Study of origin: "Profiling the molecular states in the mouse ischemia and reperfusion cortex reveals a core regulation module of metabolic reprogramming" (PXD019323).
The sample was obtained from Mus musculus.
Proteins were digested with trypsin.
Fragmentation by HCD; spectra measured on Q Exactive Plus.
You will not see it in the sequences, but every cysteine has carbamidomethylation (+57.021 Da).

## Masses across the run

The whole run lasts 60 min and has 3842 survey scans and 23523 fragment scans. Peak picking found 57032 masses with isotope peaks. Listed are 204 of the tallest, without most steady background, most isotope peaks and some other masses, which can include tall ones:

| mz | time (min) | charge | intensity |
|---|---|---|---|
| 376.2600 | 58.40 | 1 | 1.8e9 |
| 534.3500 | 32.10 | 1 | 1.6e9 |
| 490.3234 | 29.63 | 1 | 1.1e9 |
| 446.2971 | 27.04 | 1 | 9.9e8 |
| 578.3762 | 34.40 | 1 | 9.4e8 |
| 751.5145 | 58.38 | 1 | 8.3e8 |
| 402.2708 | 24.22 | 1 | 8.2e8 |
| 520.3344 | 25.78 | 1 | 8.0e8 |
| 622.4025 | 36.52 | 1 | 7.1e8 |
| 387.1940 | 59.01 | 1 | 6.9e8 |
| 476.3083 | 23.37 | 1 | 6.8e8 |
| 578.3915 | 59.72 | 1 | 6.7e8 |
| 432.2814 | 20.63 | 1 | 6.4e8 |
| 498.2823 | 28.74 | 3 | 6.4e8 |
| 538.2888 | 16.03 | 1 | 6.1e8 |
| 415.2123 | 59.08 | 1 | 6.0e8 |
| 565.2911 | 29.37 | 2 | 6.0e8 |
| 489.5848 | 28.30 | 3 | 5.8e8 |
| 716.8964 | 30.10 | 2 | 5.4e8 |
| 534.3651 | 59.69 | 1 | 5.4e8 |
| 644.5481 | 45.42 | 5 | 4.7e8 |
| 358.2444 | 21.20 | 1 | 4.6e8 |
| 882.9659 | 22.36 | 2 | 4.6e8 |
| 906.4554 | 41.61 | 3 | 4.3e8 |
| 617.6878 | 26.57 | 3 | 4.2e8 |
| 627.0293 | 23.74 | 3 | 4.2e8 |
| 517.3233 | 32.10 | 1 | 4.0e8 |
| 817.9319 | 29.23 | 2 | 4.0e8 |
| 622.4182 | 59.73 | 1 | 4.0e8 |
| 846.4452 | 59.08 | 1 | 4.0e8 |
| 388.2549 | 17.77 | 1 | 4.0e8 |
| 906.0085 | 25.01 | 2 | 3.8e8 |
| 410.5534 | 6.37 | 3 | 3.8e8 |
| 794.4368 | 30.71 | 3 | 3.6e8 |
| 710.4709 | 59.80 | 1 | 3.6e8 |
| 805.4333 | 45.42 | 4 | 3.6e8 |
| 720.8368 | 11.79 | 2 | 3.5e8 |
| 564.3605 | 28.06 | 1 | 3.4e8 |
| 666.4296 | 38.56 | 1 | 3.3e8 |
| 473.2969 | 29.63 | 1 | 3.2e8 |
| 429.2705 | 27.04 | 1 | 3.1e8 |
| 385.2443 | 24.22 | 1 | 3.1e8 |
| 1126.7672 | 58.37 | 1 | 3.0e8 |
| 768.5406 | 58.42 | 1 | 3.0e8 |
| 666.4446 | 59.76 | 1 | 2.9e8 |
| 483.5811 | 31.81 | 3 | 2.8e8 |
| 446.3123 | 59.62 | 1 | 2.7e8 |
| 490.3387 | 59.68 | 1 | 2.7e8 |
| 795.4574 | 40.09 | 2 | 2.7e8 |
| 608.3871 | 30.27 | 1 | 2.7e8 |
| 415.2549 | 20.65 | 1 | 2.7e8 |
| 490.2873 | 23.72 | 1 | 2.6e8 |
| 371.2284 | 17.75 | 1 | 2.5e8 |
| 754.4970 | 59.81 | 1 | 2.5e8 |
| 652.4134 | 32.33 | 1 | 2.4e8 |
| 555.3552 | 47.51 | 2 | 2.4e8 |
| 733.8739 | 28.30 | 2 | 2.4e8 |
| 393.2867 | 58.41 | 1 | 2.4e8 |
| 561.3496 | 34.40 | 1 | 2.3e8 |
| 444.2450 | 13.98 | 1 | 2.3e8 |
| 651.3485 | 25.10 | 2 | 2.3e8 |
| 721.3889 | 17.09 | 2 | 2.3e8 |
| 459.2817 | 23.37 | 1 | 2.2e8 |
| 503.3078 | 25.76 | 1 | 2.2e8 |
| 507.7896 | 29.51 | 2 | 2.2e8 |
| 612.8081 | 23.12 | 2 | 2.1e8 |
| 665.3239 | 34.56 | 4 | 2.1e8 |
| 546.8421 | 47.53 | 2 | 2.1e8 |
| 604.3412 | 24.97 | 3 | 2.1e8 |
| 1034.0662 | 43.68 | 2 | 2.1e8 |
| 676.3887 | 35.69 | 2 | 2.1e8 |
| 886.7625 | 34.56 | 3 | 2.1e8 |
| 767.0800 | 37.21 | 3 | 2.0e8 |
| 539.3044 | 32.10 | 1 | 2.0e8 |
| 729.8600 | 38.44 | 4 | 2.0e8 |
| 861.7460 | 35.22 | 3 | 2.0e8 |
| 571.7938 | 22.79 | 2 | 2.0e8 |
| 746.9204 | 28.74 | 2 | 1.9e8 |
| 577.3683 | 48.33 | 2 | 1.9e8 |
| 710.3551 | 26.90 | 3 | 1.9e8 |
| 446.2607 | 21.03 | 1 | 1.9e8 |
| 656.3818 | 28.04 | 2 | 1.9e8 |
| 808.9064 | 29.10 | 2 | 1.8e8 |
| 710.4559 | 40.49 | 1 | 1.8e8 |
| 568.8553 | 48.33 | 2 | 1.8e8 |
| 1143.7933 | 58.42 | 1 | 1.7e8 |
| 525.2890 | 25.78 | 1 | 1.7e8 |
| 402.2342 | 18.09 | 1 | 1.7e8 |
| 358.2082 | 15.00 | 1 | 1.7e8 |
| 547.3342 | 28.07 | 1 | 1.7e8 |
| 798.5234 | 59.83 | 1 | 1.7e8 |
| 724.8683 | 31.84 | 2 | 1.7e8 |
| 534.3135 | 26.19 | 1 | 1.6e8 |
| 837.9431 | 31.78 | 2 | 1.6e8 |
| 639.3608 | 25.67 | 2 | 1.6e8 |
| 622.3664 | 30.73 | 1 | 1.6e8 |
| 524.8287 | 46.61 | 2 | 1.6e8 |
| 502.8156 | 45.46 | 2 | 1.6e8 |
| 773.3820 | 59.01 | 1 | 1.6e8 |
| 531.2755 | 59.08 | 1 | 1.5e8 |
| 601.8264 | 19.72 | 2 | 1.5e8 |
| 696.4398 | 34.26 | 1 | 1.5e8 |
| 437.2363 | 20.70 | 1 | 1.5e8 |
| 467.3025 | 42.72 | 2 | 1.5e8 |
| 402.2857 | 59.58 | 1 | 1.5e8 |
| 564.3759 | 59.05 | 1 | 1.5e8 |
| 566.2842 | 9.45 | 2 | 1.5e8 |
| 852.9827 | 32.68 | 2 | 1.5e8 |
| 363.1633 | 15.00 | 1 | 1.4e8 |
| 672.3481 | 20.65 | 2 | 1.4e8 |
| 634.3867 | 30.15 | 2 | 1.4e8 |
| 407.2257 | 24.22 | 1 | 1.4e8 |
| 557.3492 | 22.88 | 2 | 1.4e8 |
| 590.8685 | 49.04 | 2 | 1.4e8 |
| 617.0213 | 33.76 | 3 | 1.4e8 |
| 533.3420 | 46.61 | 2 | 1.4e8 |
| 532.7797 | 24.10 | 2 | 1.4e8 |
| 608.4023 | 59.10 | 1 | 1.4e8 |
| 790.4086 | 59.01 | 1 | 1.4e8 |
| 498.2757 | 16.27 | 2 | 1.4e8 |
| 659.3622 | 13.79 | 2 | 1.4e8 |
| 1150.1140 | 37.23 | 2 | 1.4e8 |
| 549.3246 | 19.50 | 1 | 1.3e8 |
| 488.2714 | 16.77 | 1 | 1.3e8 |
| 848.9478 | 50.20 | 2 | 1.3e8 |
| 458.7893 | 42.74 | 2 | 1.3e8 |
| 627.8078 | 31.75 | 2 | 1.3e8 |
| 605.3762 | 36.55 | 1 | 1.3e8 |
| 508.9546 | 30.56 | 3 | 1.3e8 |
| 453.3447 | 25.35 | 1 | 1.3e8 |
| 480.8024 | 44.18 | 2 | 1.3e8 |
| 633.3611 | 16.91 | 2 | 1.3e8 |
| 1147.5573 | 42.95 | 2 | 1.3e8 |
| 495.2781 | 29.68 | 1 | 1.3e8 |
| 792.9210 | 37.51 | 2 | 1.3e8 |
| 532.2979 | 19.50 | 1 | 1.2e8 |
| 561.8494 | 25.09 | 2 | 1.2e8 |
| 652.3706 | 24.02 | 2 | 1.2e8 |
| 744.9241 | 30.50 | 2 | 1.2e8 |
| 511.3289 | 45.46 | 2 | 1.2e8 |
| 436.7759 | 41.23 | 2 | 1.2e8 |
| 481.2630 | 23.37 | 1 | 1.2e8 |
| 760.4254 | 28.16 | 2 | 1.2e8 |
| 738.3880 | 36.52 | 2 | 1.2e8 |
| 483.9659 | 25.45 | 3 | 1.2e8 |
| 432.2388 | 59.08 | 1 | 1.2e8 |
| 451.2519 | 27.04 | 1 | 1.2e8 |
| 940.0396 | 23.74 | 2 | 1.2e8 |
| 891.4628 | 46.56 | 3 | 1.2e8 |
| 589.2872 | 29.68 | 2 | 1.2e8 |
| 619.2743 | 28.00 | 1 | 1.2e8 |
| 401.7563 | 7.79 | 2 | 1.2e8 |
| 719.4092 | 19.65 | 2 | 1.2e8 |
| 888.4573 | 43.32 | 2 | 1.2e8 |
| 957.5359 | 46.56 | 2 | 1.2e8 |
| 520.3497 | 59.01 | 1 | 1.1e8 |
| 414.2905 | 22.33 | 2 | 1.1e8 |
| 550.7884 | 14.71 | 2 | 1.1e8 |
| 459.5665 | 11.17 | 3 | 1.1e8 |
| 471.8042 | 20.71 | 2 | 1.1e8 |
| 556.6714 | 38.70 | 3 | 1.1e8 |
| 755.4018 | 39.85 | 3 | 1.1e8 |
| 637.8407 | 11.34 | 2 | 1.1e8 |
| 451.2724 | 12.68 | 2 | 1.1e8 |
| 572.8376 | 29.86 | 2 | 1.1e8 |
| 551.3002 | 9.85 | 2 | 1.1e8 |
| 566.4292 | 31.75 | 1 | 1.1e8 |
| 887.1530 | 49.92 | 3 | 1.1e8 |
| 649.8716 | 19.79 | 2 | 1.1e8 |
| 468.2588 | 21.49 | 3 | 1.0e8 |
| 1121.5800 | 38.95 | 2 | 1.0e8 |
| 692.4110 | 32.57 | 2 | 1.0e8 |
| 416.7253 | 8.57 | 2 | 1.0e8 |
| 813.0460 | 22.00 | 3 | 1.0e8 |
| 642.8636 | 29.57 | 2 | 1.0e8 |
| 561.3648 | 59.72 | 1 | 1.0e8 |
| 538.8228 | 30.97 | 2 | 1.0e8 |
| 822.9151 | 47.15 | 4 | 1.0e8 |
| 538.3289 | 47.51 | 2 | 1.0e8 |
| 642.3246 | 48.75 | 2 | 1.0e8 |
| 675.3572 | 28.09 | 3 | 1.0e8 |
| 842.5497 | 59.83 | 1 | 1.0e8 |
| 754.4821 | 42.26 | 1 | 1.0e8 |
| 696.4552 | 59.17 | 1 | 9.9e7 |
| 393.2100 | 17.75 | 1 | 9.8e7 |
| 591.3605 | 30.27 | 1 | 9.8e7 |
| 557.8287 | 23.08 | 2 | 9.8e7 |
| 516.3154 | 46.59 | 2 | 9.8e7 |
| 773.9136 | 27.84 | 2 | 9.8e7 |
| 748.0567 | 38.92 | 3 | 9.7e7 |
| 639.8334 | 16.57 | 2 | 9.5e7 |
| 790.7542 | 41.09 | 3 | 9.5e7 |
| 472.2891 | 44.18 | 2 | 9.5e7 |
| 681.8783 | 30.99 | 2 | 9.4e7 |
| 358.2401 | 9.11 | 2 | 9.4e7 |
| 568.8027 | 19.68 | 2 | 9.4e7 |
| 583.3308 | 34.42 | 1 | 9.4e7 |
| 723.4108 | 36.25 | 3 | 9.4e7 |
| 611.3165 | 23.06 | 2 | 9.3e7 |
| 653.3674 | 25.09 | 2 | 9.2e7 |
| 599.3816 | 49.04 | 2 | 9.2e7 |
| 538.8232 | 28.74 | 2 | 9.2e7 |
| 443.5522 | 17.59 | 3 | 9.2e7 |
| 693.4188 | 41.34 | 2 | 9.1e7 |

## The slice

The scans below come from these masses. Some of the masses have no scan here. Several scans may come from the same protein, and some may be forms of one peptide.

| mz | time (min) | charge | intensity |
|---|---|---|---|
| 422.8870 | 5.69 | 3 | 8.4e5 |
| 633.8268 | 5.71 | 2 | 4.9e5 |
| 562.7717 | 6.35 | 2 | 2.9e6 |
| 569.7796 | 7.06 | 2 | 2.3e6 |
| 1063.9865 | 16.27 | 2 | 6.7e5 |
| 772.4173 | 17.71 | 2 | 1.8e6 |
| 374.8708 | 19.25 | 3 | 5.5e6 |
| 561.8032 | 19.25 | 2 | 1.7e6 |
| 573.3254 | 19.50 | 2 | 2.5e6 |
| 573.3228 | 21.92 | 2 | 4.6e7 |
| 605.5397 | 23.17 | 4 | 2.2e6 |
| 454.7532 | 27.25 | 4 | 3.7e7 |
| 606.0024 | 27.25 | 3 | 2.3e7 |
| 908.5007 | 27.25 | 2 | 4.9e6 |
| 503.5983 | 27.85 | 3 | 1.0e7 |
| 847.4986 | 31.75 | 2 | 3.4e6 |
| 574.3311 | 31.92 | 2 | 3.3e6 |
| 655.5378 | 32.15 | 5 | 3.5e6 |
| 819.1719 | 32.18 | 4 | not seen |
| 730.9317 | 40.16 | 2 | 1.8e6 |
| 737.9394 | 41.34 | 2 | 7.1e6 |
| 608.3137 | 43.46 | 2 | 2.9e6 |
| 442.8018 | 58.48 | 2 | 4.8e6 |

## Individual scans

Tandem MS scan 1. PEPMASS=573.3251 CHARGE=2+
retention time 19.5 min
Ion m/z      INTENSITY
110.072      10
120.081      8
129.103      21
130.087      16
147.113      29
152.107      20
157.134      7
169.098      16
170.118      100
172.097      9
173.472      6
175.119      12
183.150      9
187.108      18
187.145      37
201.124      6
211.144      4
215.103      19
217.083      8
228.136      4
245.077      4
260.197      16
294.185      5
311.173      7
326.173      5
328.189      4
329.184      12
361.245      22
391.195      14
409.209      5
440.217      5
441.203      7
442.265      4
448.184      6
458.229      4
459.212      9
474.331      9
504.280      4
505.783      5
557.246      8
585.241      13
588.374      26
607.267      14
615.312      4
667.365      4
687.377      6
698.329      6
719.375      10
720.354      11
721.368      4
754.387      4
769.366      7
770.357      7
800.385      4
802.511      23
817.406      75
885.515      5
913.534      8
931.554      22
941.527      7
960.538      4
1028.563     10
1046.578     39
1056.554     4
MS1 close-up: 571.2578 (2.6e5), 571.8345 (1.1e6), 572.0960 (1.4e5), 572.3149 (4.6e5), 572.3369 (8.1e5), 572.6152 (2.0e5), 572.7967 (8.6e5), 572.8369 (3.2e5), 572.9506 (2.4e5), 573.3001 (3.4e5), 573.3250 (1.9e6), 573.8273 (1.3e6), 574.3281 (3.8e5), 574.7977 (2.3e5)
Matched peaks: none made
Top candidate: not identified

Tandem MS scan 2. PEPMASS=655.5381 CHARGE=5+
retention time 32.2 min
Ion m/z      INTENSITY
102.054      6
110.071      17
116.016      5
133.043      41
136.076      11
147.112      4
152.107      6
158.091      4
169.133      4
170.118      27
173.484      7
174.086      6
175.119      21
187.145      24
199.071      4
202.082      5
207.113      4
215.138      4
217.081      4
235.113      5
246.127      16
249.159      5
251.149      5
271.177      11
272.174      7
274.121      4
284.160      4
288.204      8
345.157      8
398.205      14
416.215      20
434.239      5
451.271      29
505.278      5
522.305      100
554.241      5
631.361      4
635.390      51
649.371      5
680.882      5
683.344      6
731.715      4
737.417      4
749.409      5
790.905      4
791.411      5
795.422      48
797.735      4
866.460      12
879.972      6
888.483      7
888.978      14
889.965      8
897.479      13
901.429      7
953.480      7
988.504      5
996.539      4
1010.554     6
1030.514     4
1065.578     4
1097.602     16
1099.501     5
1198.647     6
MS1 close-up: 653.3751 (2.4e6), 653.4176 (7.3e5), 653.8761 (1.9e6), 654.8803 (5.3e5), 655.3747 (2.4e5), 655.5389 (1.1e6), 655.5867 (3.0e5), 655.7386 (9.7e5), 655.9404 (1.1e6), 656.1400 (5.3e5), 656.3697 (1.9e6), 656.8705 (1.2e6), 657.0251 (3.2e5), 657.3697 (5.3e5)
Matched peaks: 175.119 = y1 +R, 288.204 = y2 +I, 451.271 = y3 +Y, 522.305 = y4 +A, 635.390 = y5 +I, 795.422 = y6 +C, 866.460 = y7 +A, 953.480 = y8 +S, 202.082 = b2 +NS, 416.215 = b3 +K(+86.04), 749.409 = b6 +PVH, 888.483 = b15++, 1010.554 = b17++ +LM, 158.091 = y1-NH3, 271.177 = y2-NH3, 434.239 = y3-NH3, 505.278 = y4-NH3, 879.972 = b15-NH3++, 174.086 = a2, 187.145 = TI-CO internal, 199.071 = ES-H2O internal, 215.138 = TI internal, 217.081 = ES internal, 246.127 = CI-CO internal, 251.149 = HI internal, 274.121 = CI internal, 345.157 = ACI internal, 649.371 = PVHTTI internal, 102.054 = immonium E, 110.071 = immonium H, 133.043 = immonium C(cam), 136.076 = immonium Y, 888.978 = b15++ iso1
Top candidate: NSK(+86.04)PVHTTILNPHIHLMGDESACIAYIR
Probability: 40%
Could also be: something else (confidence 60%)

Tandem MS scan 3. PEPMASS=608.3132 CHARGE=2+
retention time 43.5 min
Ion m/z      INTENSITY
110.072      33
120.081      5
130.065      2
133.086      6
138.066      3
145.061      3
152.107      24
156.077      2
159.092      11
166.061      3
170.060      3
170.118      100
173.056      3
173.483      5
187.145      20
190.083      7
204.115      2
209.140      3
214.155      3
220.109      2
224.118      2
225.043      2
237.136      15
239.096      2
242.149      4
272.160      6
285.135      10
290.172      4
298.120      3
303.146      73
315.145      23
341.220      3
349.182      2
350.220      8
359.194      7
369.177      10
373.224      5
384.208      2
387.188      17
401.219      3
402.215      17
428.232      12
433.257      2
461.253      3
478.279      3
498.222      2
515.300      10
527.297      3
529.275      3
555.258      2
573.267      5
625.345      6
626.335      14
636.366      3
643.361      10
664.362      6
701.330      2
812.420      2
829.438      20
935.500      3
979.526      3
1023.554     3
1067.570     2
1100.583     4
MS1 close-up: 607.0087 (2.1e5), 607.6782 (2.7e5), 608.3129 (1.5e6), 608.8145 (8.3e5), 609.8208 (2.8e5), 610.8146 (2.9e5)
Matched peaks: 303.146 = y2 +HF, 402.215 = y3 +V, 515.300 = y4 +I, 643.361 = y5 +Q, 829.438 = y6 +W, 1100.583 = y8 +GK(+86.04), 173.056 = b2 +DG, 387.188 = b3 +K(+86.04), 573.267 = b4 +W, 701.330 = b5 +Q, 285.135 = y2-H2O, 626.335 = y5-NH3, 369.177 = b3-H2O, 555.258 = b4-H2O, 145.061 = a2, 359.194 = a3, 209.140 = VH-CO internal, 214.155 = QI-CO internal, 237.136 = VH internal, 242.149 = QI internal, 272.160 = GK(+86.04) internal, 315.145 = WQ internal, 341.220 = QIV internal, 350.220 = IVH internal, 373.224 = K(+86.04)W-CO internal, 401.219 = K(+86.04)W internal, 428.232 = WQI internal, 478.279 = QIVH internal, 527.297 = WQIV internal, 529.275 = K(+86.04)WQ internal, 110.072 = immonium H, 120.081 = immonium F, 159.092 = immonium W
Top candidate: DGK(+86.04)WQIVHF
Probability: 90%

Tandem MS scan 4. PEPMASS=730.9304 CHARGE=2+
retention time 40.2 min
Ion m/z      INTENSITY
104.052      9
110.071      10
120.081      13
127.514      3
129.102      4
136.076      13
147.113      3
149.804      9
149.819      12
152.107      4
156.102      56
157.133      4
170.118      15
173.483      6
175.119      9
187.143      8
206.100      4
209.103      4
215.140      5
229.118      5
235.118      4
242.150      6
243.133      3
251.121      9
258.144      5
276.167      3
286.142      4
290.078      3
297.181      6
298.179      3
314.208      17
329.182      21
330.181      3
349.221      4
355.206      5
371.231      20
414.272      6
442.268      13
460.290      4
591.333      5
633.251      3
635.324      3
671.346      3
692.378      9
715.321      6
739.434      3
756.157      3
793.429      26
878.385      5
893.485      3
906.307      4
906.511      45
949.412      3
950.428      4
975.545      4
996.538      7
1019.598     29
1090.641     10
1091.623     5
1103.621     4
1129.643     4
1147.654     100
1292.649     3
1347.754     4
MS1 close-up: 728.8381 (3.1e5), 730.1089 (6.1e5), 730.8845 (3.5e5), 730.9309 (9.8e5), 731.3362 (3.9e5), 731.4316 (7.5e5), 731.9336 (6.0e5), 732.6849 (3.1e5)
Matched peaks: 175.119 = y1 +R, 276.167 = y2 +T, 460.290 = y4 +LA, 591.333 = y5 +M, 692.378 = y6 +T, 793.429 = y7 +T, 906.511 = y8 +L, 1019.598 = y9 +I, 1090.641 = y10 +A, 1147.654 = y11 +G, 314.208 = b2 +LK(+72.02), 371.231 = b3 +G, 442.268 = b4 +A, 330.181 = y3-NH3, 1129.643 = y11-H2O, 297.181 = b2-NH3, 414.272 = a4, 187.143 = LT-CO internal, 215.140 = LT internal, 242.150 = GAI internal, 258.144 = K(+72.02)G internal, 329.182 = K(+72.02)GA internal, 104.052 = immonium M
Top candidate: LK(+72.02)GAILTTMLATR
Probability: 90%

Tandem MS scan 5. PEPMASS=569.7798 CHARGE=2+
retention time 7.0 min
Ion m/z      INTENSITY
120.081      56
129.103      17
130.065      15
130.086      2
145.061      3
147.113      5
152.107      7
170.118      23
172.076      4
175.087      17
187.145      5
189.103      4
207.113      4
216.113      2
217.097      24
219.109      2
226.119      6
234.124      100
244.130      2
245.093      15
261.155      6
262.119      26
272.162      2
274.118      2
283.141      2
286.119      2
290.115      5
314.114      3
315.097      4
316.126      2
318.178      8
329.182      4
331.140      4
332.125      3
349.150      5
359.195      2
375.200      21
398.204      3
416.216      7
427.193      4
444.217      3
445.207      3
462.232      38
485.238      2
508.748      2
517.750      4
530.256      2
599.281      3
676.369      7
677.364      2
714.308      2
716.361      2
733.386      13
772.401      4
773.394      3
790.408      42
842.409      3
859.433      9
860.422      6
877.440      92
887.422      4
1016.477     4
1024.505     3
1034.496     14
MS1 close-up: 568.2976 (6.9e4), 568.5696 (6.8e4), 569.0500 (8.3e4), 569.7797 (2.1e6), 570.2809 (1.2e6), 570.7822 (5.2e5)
Matched peaks: 147.113 = y1 +K, 261.155 = y2 +N, 318.178 = y3 +G, 375.200 = y4 +G, 462.232 = y5 +S, 676.369 = y6 +K(+86.04), 733.386 = y7 +G, 790.408 = y8 +G, 877.440 = y9 +S, 1024.505 = y10 +F, 262.119 = b2 +NF, 349.150 = b3 +S, 129.103 = y1-H2O, 130.086 = y1-NH3, 244.130 = y2-NH3, 444.217 = y5-H2O, 445.207 = y5-NH3, 716.361 = y7-NH3, 772.401 = y8-H2O, 859.433 = y9-H2O, 245.093 = b2-NH3, 331.140 = b3-H2O, 332.125 = b3-NH3, 234.124 = a2, 145.061 = SG internal, 272.162 = GK(+86.04) internal, 316.126 = SGGN internal, 329.182 = GGK(+86.04) internal, 359.195 = GK(+86.04)S internal, 416.216 = SGGK(+86.04) internal, 120.081 = immonium F
Top candidate: NFSGGK(+86.04)SGGNK
Probability: 90%

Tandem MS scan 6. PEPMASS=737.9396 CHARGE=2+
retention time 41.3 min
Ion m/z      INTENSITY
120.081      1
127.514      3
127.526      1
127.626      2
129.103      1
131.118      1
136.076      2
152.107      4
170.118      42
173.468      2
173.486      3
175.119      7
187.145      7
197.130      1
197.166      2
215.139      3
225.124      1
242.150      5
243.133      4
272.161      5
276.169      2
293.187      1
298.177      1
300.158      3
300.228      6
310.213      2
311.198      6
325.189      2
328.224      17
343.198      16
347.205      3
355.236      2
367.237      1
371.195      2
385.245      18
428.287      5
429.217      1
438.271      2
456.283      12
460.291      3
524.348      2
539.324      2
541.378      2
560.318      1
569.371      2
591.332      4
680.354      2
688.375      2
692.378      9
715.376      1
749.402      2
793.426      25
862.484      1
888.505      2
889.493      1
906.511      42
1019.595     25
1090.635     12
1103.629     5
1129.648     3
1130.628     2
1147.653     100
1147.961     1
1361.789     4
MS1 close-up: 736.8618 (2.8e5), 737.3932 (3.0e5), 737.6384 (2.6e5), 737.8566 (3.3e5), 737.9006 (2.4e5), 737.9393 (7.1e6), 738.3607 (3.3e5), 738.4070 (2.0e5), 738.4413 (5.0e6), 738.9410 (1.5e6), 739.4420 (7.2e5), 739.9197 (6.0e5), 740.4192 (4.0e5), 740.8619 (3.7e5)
Compared with scan 4, the neutral mass is about 14.02 Da heavier. Shared peaks include that scan's y4, y5, y6, y7, y8, y9, y10 and y11. Shifted by that mass: scan 4's b2 to 328.224, b3 to 385.245, b4 to 456.283.
Matched peaks: 175.119 = y1 +R, 276.169 = y2 +T, 347.205 = y3 +A, 460.291 = y4 +L, 591.332 = y5 +M, 692.378 = y6 +T, 793.426 = y7 +T, 906.511 = y8 +L, 1019.595 = y9 +I, 1090.635 = y10 +A, 1147.653 = y11 +G, 1361.789 = y12 +K(+86.04), 328.224 = b2 +LK(+86.04), 385.245 = b3 +G, 456.283 = b4 +A, 569.371 = b5 +I, 888.505 = y8-H2O, 1129.648 = y11-H2O, 1130.628 = y11-NH3, 310.213 = b2-H2O, 311.198 = b2-NH3, 367.237 = b3-H2O, 438.271 = b4-H2O, 300.228 = a2, 428.287 = a4, 187.145 = LT-CO internal, 197.130 = LT-H2O internal, 215.139 = LT internal, 242.150 = GAI internal, 272.161 = K(+86.04)G internal, 343.198 = K(+86.04)GA internal, 355.236 = GAIL internal
Top candidate: LK(+86.04)GAILTTMLATR
Probability: 90%

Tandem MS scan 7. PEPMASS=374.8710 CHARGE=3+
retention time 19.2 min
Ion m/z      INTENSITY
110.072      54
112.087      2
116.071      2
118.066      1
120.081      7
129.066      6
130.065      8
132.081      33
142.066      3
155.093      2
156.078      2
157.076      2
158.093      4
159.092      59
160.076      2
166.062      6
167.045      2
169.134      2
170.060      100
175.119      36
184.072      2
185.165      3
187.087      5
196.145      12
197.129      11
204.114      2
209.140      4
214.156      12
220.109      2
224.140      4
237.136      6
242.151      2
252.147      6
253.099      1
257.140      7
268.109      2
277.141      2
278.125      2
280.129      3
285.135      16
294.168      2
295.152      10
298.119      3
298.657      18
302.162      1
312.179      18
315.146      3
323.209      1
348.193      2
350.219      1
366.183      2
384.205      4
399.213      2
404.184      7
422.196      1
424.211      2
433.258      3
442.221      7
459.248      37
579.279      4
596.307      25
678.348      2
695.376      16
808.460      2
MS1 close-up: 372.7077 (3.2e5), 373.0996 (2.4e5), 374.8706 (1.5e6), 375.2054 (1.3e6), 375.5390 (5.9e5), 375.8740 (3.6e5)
Matched peaks: 175.119 = y1 +R, 312.179 = y2 +H, 459.248 = y3 +F, 596.307 = y4 +H, 298.657 = y4++, 695.376 = y5 +V, 348.193 = y5++, 808.460 = y6 +I, 315.146 = b2 +WQ, 158.093 = y1-NH3, 294.168 = y2-H2O, 295.152 = y2-NH3, 442.221 = y3-NH3, 579.279 = y4-NH3, 678.348 = y5-NH3, 298.119 = b2-NH3, 209.140 = VH-CO internal, 214.156 = QI-CO internal, 237.136 = VH internal, 242.151 = QI internal, 257.140 = HF-CO internal, 285.135 = HF internal, 350.219 = IVH internal, 384.205 = VHF internal, 422.196 = HFH internal, 110.072 = immonium H, 112.087 = immonium R-NH3, 120.081 = immonium F, 159.092 = immonium W
Top candidate: WQIVHFHR
Probability: 99%

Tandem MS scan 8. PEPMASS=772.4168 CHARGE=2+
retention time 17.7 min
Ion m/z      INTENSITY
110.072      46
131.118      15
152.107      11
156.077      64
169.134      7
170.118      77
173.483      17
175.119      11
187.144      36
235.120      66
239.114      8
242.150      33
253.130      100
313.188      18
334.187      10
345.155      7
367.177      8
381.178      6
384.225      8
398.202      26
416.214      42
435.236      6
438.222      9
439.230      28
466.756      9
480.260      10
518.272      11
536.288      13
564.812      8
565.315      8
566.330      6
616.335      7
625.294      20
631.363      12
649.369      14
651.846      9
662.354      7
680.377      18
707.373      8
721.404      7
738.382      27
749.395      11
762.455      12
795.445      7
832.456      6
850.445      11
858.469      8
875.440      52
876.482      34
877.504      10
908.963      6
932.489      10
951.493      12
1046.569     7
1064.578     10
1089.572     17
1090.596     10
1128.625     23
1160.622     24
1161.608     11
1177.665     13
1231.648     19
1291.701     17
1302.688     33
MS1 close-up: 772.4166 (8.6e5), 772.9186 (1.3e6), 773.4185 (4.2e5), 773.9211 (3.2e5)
Matched peaks: 156.077 = y1 +H, 253.130 = y2 +P, 367.177 = y3 +N, 480.260 = y4 +L, 795.445 = y7 +TTI, 932.489 = y8 +H, 466.756 = y8++, 1128.625 = y10 +PV, 564.812 = y10++, 416.214 = b3 +NSK(+86.04), 749.395 = b6 +PVH, 850.445 = b7 +T, 951.493 = b8 +T, 1064.578 = b9 +I, 1177.665 = b10 +L, 1291.701 = b11 +N, 235.120 = y2-H2O, 398.202 = b3-H2O, 1046.569 = b9-H2O, 1160.622 = b10-NH3, 721.404 = a6, 334.187 = PVH internal, 435.236 = PVHT internal, 439.230 = VHTT internal, 536.288 = PVHTT internal, 649.369 = PVHTTI internal, 110.072 = immonium H, 565.315 = y10++ iso1
Top candidate: NSK(+86.04)PVHTTILNPH
Probability: 90%

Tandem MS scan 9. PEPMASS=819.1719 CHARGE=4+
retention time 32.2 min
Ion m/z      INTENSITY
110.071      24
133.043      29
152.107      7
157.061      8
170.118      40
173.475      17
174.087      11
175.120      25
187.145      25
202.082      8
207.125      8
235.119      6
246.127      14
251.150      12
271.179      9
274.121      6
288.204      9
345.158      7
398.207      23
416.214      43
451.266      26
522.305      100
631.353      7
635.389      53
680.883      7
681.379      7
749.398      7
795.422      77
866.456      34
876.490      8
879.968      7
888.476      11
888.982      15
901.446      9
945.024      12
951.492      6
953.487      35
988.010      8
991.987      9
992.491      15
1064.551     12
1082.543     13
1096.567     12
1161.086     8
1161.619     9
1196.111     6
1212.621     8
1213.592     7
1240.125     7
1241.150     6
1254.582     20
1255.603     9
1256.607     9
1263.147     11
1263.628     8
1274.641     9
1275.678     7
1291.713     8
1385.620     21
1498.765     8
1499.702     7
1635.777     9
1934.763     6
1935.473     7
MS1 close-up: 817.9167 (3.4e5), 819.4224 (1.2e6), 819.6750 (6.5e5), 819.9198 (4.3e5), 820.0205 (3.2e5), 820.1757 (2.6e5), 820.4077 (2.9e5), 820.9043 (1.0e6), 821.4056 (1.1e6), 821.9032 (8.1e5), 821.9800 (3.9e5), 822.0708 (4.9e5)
Relative to scan 8, the neutral mass is about 1729.84 Da heavier. Recurring here: scan 8's b3, b6, b8 and b11.
Matched peaks: 175.120 = y1 +R, 288.204 = y2 +I, 451.266 = y3 +Y, 522.305 = y4 +A, 635.389 = y5 +I, 795.422 = y6 +C, 398.207 = y6++, 866.456 = y7 +A, 953.487 = y8 +S, 1082.543 = y9 +E, 1254.582 = y11 +GD, 1385.620 = y12 +M, 1635.777 = y14 +HL, 991.987 = y17++ +PHI, 1212.621 = y21++, 1263.147 = y22++ +T, 202.082 = b2 +NS, 416.214 = b3 +K(+86.04), 749.398 = b6 +PVH, 951.492 = b8 +TT, 1291.713 = b11 +ILN, 888.476 = b15++, 945.024 = b16++ +L, 1096.567 = b19++ +MGD, 1161.086 = b20++ +E, 1240.125 = b22++ +SA, 271.179 = y2-NH3, 879.968 = b15-NH3++, 1196.111 = b21-NH3++, 174.087 = a2, 207.125 = PH-CO internal, 235.119 = PH internal, 246.127 = CI-CO internal, 251.150 = HI internal, 274.121 = CI internal, 345.158 = ACI internal, 110.071 = immonium H, 133.043 = immonium C(cam), 888.982 = b15++ iso1, 992.491 = y17++ iso1
Top candidate: NSK(+86.04)PVHTTILNPHIHLMGDESACIAYIR
Probability: 90%

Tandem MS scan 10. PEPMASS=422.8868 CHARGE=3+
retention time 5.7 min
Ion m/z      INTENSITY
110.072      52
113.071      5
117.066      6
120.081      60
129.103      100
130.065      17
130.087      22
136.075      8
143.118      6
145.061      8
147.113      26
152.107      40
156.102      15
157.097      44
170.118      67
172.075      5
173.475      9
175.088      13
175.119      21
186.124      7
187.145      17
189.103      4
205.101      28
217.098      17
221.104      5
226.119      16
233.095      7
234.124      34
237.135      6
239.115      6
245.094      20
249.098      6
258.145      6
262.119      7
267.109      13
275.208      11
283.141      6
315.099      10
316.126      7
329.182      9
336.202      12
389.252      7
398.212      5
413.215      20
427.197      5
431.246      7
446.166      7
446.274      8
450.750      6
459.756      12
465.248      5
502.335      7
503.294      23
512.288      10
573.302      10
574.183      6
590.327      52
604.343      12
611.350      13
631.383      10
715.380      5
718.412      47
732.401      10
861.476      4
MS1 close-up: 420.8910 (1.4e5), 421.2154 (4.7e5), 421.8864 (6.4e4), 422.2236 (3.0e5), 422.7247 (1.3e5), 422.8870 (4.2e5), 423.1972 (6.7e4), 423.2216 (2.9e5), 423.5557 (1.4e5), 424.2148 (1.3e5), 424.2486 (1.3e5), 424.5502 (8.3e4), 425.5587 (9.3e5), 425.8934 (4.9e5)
Compared with scan 5, the neutral mass is about 128.09 Da heavier. Recurring here: that scan's b2 and y1. Shifted by that mass: that scan's y2 to 389.252 (y3 here), y3 to 446.274 (y4 here), y4 to 503.294 (y5 here), y5 to 590.327 (y6 here), y7 to 861.476 (y8 here).
Matched peaks: 147.113 = y1 +K, 275.208 = y2 +K, 389.252 = y3 +N, 446.274 = y4 +G, 503.294 = y5 +G, 590.327 = y6 +S, 861.476 = y8 +GK(+86.04), 431.246 = y8++, 459.756 = y9++ +G, 262.119 = b2 +NF, 129.103 = y1-H2O, 130.087 = y1-NH3, 573.302 = y6-NH3, 450.750 = y9-H2O++, 245.094 = b2-NH3, 446.166 = b5-NH3, 234.124 = a2, 316.126 = SGGN internal, 329.182 = GGK(+86.04) internal, 120.081 = immonium F
Top candidate: NFSGGK(+86.04)SGGNKK
Probability: 90%

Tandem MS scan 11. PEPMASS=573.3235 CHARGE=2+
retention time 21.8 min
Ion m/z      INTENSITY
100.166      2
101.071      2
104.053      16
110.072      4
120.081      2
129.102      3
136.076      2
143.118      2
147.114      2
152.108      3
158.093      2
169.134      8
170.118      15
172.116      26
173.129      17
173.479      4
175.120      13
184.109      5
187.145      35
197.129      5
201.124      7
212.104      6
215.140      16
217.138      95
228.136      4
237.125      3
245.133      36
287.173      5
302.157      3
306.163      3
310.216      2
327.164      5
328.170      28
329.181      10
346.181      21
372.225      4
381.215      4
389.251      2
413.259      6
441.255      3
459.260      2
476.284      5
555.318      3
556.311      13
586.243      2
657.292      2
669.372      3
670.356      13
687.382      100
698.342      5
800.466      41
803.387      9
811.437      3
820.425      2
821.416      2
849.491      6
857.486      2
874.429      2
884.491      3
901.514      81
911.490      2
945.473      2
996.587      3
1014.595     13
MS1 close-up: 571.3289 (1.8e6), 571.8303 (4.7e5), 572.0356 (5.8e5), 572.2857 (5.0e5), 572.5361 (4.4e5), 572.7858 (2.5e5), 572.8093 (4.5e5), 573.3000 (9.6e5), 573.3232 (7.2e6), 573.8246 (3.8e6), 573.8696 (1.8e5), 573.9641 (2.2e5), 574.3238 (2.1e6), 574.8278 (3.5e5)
Matched peaks: 175.120 = y1 +R, 389.251 = y2 +K(+86.04), 476.284 = y3 +S, 287.173 = y4++ +P, 687.382 = y5 +N, 800.466 = y6 +I, 901.514 = y7 +T, 1014.595 = y8 +L, 245.133 = b2 +ML, 346.181 = b3 +T, 459.260 = b4 +I, 670.356 = b6 +NP, 158.093 = y1-NH3, 372.225 = y2-NH3, 556.311 = y4-NH3, 669.372 = y5-H2O, 884.491 = y7-NH3, 996.587 = y8-H2O, 328.170 = b3-H2O, 441.255 = b4-H2O, 217.138 = a2, 184.109 = NP-CO internal, 187.145 = LT-CO internal, 197.129 = LT-H2O internal, 212.104 = NP internal, 215.140 = LT internal, 228.136 = IN internal, 329.181 = TIN internal, 104.053 = immonium M
Top candidate: MLTINPSK(+86.04)R
Probability: 90%

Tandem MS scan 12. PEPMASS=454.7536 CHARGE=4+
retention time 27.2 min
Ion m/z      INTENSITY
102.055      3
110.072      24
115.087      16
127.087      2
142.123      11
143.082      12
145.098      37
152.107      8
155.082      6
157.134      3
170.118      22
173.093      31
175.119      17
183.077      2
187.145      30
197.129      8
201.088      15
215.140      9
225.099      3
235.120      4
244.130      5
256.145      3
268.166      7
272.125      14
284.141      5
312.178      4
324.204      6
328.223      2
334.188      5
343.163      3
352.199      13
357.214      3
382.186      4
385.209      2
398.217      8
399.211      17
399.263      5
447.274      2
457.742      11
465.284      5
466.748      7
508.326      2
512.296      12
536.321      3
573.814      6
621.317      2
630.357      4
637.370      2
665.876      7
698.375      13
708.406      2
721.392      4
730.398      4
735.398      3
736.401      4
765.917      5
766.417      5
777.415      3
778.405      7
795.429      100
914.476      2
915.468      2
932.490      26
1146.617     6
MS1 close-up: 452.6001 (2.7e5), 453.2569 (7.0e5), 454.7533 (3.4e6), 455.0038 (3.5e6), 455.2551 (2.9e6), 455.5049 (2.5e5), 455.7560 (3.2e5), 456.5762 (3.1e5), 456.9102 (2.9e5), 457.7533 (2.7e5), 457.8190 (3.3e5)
Matched peaks: 175.119 = y1 +R, 312.178 = y2 +H, 399.211 = y3 +S, 512.296 = y4 +I, 698.375 = y5 +W, 795.429 = y6 +P, 398.217 = y6++, 932.490 = y7 +H, 466.748 = y7++, 1146.617 = y8 +K(+86.04), 573.814 = y8++, 630.357 = y9++ +L, 665.876 = y10++ +A, 730.398 = y11++ +E, 765.917 = y12++ +A, 215.140 = b2 +IT, 357.214 = b4 +AA, 382.186 = y3-NH3, 777.415 = y6-H2O, 778.405 = y6-NH3, 914.476 = y7-H2O, 915.468 = y7-NH3, 457.742 = y7-H2O++, 721.392 = y11-H2O++, 197.129 = b2-H2O, 268.166 = b3-H2O, 187.145 = a2, 115.087 = AA-CO internal, 143.082 = AA internal, 145.098 = TA-CO internal, 155.082 = TA-H2O internal, 173.093 = TA internal, 183.077 = AE-H2O internal, 201.088 = AE internal, 225.099 = SH internal, 235.120 = HP internal, 244.130 = TAA internal, 256.145 = PW-CO internal, 272.125 = AAE internal, 284.141 = PW internal, 324.204 = K(+86.04)H-CO internal, 328.223 = LK(+86.04) internal, 343.163 = AAEA internal, 352.199 = K(+86.04)H internal, 385.209 = AEAL internal, 399.263 = ALK(+86.04) internal, 465.284 = LK(+86.04)H internal, 536.321 = ALK(+86.04)H internal, 621.317 = PWISH internal, 102.055 = immonium E, 110.072 = immonium H, 766.417 = y12++ iso1
Top candidate: ITAAEALK(+86.04)HPWISHR
Probability: 90%

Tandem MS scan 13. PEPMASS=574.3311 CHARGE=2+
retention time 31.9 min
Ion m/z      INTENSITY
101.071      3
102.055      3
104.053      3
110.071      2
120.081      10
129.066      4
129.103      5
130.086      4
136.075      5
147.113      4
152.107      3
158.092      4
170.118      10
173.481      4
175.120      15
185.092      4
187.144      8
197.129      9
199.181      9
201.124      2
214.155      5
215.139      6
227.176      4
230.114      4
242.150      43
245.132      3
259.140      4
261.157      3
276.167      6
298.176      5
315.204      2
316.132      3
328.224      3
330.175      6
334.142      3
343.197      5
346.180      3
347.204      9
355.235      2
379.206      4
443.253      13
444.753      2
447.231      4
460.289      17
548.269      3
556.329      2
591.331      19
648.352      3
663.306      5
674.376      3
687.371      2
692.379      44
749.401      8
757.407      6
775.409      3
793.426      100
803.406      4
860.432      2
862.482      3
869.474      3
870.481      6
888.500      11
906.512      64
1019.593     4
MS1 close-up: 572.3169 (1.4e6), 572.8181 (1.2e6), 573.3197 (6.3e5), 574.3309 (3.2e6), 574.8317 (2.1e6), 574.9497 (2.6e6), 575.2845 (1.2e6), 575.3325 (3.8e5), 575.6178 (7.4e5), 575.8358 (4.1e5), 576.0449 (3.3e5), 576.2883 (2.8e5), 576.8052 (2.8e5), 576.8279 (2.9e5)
Compared with scan 4, this peptide measures about 313.20 Da lighter. Recurring here: that scan's y1, y2, y4, y5, y6, y7, y8 and y9. Shifted by that mass: that scan's b4 to 129.066 (b2 here).
Matched peaks: 175.120 = y1 +R, 276.167 = y2 +T, 347.204 = y3 +A, 460.289 = y4 +L, 591.331 = y5 +M, 692.379 = y6 +T, 793.426 = y7 +T, 906.512 = y8 +L, 1019.593 = y9 +I, 129.066 = b2 +GA, 242.150 = b3 +I, 355.235 = b4 +L, 158.092 = y1-NH3, 259.140 = y2-NH3, 330.175 = y3-NH3, 775.409 = y7-H2O, 888.500 = y8-H2O, 444.753 = y8-H2O++, 101.071 = a2, 214.155 = a3, 187.144 = LT-CO internal, 197.129 = LT-H2O internal, 199.181 = IL-CO internal, 215.139 = LT internal, 227.176 = IL internal, 245.132 = ML internal, 316.132 = TTM-H2O internal, 328.224 = ILT internal, 334.142 = TTM internal, 346.180 = TML internal, 447.231 = LTTM internal, 104.053 = immonium M
Top candidate: GAILTTMLATR
Probability: 99%

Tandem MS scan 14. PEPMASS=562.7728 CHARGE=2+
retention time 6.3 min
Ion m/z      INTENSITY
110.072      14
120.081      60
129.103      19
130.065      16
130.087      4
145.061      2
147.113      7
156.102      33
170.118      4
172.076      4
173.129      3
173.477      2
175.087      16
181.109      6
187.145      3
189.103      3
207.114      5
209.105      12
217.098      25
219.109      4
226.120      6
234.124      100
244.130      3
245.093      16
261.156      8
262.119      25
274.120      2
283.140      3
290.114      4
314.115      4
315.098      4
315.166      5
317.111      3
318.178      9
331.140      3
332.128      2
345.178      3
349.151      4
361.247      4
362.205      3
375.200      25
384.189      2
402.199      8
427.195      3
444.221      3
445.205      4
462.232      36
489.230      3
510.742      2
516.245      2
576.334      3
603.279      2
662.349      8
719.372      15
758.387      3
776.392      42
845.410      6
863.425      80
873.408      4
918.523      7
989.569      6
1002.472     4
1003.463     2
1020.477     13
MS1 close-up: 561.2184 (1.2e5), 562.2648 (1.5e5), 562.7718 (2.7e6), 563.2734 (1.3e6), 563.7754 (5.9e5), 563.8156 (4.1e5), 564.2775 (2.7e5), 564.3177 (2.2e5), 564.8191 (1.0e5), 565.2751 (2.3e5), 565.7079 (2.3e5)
Relative to scan 5, this peptide measures about 14.01 Da lighter. Shared peaks include scan 5's b2, b3, y1, y2, y3, y4 and y5. Shifted by that mass: scan 5's y6 to 662.349, y7 to 719.372, y8 to 776.392, y9 to 863.425.
Matched peaks: 147.113 = y1 +K, 261.156 = y2 +N, 318.178 = y3 +G, 375.200 = y4 +G, 462.232 = y5 +S, 662.349 = y6 +K(+72.02), 719.372 = y7 +G, 776.392 = y8 +G, 863.425 = y9 +S, 262.119 = b2 +NF, 349.151 = b3 +S, 129.103 = y1-H2O, 130.087 = y1-NH3, 244.130 = y2-NH3, 444.221 = y5-H2O, 445.205 = y5-NH3, 758.387 = y8-H2O, 845.410 = y9-H2O, 245.093 = b2-NH3, 331.140 = b3-H2O, 332.128 = b3-NH3, 234.124 = a2, 145.061 = SG internal, 315.166 = GGK(+72.02) internal, 345.178 = GK(+72.02)S internal, 402.199 = SGGK(+72.02) internal, 120.081 = immonium F
Top candidate: NFSGGK(+72.02)SGGNK
Probability: 90%

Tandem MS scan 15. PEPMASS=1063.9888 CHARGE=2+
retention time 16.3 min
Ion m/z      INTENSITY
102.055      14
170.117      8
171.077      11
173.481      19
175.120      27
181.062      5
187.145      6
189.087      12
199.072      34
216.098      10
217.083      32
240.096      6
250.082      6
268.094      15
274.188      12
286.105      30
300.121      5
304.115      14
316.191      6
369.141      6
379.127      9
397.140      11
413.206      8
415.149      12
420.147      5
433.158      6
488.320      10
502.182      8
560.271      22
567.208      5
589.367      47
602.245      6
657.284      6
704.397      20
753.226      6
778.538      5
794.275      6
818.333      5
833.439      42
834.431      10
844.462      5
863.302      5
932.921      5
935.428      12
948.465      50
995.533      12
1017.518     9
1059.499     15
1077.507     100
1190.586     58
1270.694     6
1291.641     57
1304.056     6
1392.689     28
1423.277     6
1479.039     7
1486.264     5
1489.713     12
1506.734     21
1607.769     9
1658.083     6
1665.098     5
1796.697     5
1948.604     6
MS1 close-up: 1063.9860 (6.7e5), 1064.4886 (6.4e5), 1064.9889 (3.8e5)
Matched peaks: 175.120 = y1 +R, 274.188 = y2 +V, 488.320 = y3 +K(+86.04), 589.367 = y4 +T, 704.397 = y5 +D, 833.439 = y6 +E, 948.465 = y7 +D, 1077.507 = y8 +E, 1190.586 = y9 +I, 1291.641 = y10 +T, 1392.689 = y11 +T, 1506.734 = y12 +N, 1607.769 = y13 +T, 217.083 = b2 +ES, 304.115 = b3 +S, 433.158 = b4 +E, 1059.499 = y8-H2O, 1489.713 = y12-NH3, 199.072 = b2-H2O, 286.105 = b3-H2O, 415.149 = b4-H2O, 502.182 = b5-H2O, 102.055 = a1, 189.087 = a2, 216.098 = TN internal
Top candidate: ESSESTNTTIEDEDTK(+86.04)VR
Probability: 90%

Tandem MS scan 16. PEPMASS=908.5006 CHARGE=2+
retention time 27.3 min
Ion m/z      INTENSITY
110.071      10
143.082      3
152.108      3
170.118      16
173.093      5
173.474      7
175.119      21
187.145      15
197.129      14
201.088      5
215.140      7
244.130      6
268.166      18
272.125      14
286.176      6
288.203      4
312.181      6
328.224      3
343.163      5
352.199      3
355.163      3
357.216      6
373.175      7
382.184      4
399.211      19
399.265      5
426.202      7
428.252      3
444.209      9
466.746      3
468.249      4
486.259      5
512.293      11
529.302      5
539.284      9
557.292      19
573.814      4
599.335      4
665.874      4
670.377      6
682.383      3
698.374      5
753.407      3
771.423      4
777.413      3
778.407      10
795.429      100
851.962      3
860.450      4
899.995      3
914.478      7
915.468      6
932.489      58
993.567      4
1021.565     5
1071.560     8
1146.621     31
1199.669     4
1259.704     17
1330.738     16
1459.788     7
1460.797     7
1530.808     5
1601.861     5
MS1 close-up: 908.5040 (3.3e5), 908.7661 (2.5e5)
Same neutral mass as scan 12, in a different charge state and at about the same time. Shared peaks include scan 12's y4, y5, y6, y7, y7++, y8, y8++ and y10++.
Matched peaks: 175.119 = y1 +R, 312.181 = y2 +H, 399.211 = y3 +S, 512.293 = y4 +I, 698.374 = y5 +W, 795.429 = y6 +P, 932.489 = y7 +H, 466.746 = y7++, 1146.621 = y8 +K(+86.04), 573.814 = y8++, 1259.704 = y9 +L, 1330.738 = y10 +A, 665.874 = y10++, 1459.788 = y11 +E, 1530.808 = y12 +A, 1601.861 = y13 +A, 851.962 = y14++ +T, 215.140 = b2 +IT, 286.176 = b3 +A, 357.216 = b4 +A, 486.259 = b5 +E, 557.292 = b6 +A, 670.377 = b7 +L, 1021.565 = b9 +K(+86.04)H, 382.184 = y3-NH3, 777.413 = y6-H2O, 778.407 = y6-NH3, 914.478 = y7-H2O, 915.468 = y7-NH3, 197.129 = b2-H2O, 268.166 = b3-H2O, 468.249 = b5-H2O, 539.284 = b6-H2O, 187.145 = a2, 529.302 = a6, 899.995 = p-NH3++, 143.082 = AA internal, 173.093 = TA internal, 201.088 = AE internal, 244.130 = TAA internal, 272.125 = AAE internal, 328.224 = LK(+86.04) internal, 343.163 = AAEA internal, 352.199 = K(+86.04)H internal, 373.175 = TAAE internal, 110.071 = immonium H, 1460.797 = y11 iso1
Top candidate: ITAAEALK(+86.04)HPWISHR
Probability: 90%

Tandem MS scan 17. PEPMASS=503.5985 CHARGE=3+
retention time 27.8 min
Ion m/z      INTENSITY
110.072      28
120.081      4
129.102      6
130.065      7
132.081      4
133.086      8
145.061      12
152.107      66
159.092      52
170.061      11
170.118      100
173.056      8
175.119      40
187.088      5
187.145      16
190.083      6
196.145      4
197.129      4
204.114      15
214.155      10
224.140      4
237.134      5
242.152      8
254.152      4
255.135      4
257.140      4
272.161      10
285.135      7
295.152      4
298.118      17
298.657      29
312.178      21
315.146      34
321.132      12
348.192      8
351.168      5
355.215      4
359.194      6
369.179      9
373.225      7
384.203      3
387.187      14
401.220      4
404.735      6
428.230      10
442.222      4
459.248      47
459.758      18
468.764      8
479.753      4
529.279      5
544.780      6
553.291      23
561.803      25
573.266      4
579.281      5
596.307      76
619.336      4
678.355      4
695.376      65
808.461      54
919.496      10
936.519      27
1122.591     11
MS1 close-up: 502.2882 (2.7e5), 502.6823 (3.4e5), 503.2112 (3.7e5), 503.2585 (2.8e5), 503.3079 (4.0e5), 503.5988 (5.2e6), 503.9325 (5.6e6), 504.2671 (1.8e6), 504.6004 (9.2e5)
Relative to scan 3, the neutral mass is about 293.16 Da heavier. The peaks in common include scan 3's b2, b3 and b4. Moved by the same mass: scan 3's y2 to 596.307 (y4 here), y3 to 695.376 (y5 here), y4 to 808.461 (y6 here), y5 to 936.519 (y7 here), y6 to 1122.591 (y8 here).
Matched peaks: 175.119 = y1 +R, 312.178 = y2 +H, 459.248 = y3 +F, 596.307 = y4 +H, 298.657 = y4++, 695.376 = y5 +V, 348.192 = y5++, 808.461 = y6 +I, 404.735 = y6++, 936.519 = y7 +Q, 468.764 = y7++, 1122.591 = y8 +W, 561.803 = y8++, 173.056 = b2 +DG, 387.187 = b3 +K(+86.04), 573.266 = b4 +W, 351.168 = b5++ +Q, 295.152 = y2-NH3, 442.222 = y3-NH3, 579.281 = y4-NH3, 678.355 = y5-NH3, 919.496 = y7-NH3, 553.291 = y8-NH3++, 369.179 = b3-H2O, 145.061 = a2, 359.194 = a3, 214.155 = QI-CO internal, 237.134 = VH internal, 242.152 = QI internal, 257.140 = HF-CO internal, 272.161 = GK(+86.04) internal, 285.135 = HF internal, 315.146 = WQ internal, 373.225 = K(+86.04)W-CO internal, 384.203 = VHF internal, 401.220 = K(+86.04)W internal, 428.230 = WQI internal, 529.279 = K(+86.04)WQ internal, 110.072 = immonium H, 120.081 = immonium F, 159.092 = immonium W
Top candidate: DGK(+86.04)WQIVHFHR
Probability: 90%

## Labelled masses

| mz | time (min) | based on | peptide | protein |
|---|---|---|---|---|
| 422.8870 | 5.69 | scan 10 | NFSGGK(+86.04)SGGNKK | Camk2a |
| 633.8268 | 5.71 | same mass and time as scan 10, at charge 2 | NFSGGK(+86.04)SGGNKK | Camk2a |
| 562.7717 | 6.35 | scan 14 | NFSGGK(+72.02)SGGNK | Camk2a |
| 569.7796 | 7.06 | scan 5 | NFSGGK(+86.04)SGGNK | Camk2a |
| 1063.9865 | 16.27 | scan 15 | ESSESTNTTIEDEDTK(+86.04)VR | Camk2a |
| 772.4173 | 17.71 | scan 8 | NSK(+86.04)PVHTTILNPH | Camk2a |
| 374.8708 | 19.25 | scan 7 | WQIVHFHR | Camk2a |
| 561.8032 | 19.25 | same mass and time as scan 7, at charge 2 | WQIVHFHR | Camk2a |
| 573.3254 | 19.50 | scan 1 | unassigned | - |
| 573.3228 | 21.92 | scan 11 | MLTINPSK(+86.04)R | Camk2a |
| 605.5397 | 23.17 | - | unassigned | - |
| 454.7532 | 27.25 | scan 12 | ITAAEALK(+86.04)HPWISHR | Camk2a |
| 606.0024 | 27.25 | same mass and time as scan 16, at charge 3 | ITAAEALK(+86.04)HPWISHR | Camk2a |
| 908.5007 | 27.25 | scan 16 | ITAAEALK(+86.04)HPWISHR | Camk2a |
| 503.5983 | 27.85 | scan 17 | DGK(+86.04)WQIVHFHR | Camk2a |
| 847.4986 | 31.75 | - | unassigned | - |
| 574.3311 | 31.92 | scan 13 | GAILTTMLATR | Camk2a (or a close relative) |
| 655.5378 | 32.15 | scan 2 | NSK(+86.04)PVHTTILNPHIHLMGDESACIAYIR (only a guess) | Camk2a, if the peptide is right |
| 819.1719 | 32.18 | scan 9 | NSK(+86.04)PVHTTILNPHIHLMGDESACIAYIR | Camk2a |
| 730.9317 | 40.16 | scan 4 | LK(+72.02)GAILTTMLATR | Camk2a (or a close relative) |
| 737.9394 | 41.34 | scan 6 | LK(+86.04)GAILTTMLATR | Camk2a (or a close relative) |
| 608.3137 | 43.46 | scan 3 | DGK(+86.04)WQIVHF | Camk2a |
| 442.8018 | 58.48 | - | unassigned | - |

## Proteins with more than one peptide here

- Scans 3, 4, 5, 6, 7, 8, 9, 10, 11, 12, 13, 14, 15, 16 and 17: 12 peptides of Calcium/calmodulin-dependent protein kinase type II subunit alpha (Camk2a, P11798). These scans cover residues 251-274, 299-323, 329-346, 406-433 and 459-469 of its 478 residues. 2 of the peptides could also come from a close relative. Scan 2 may belong here too.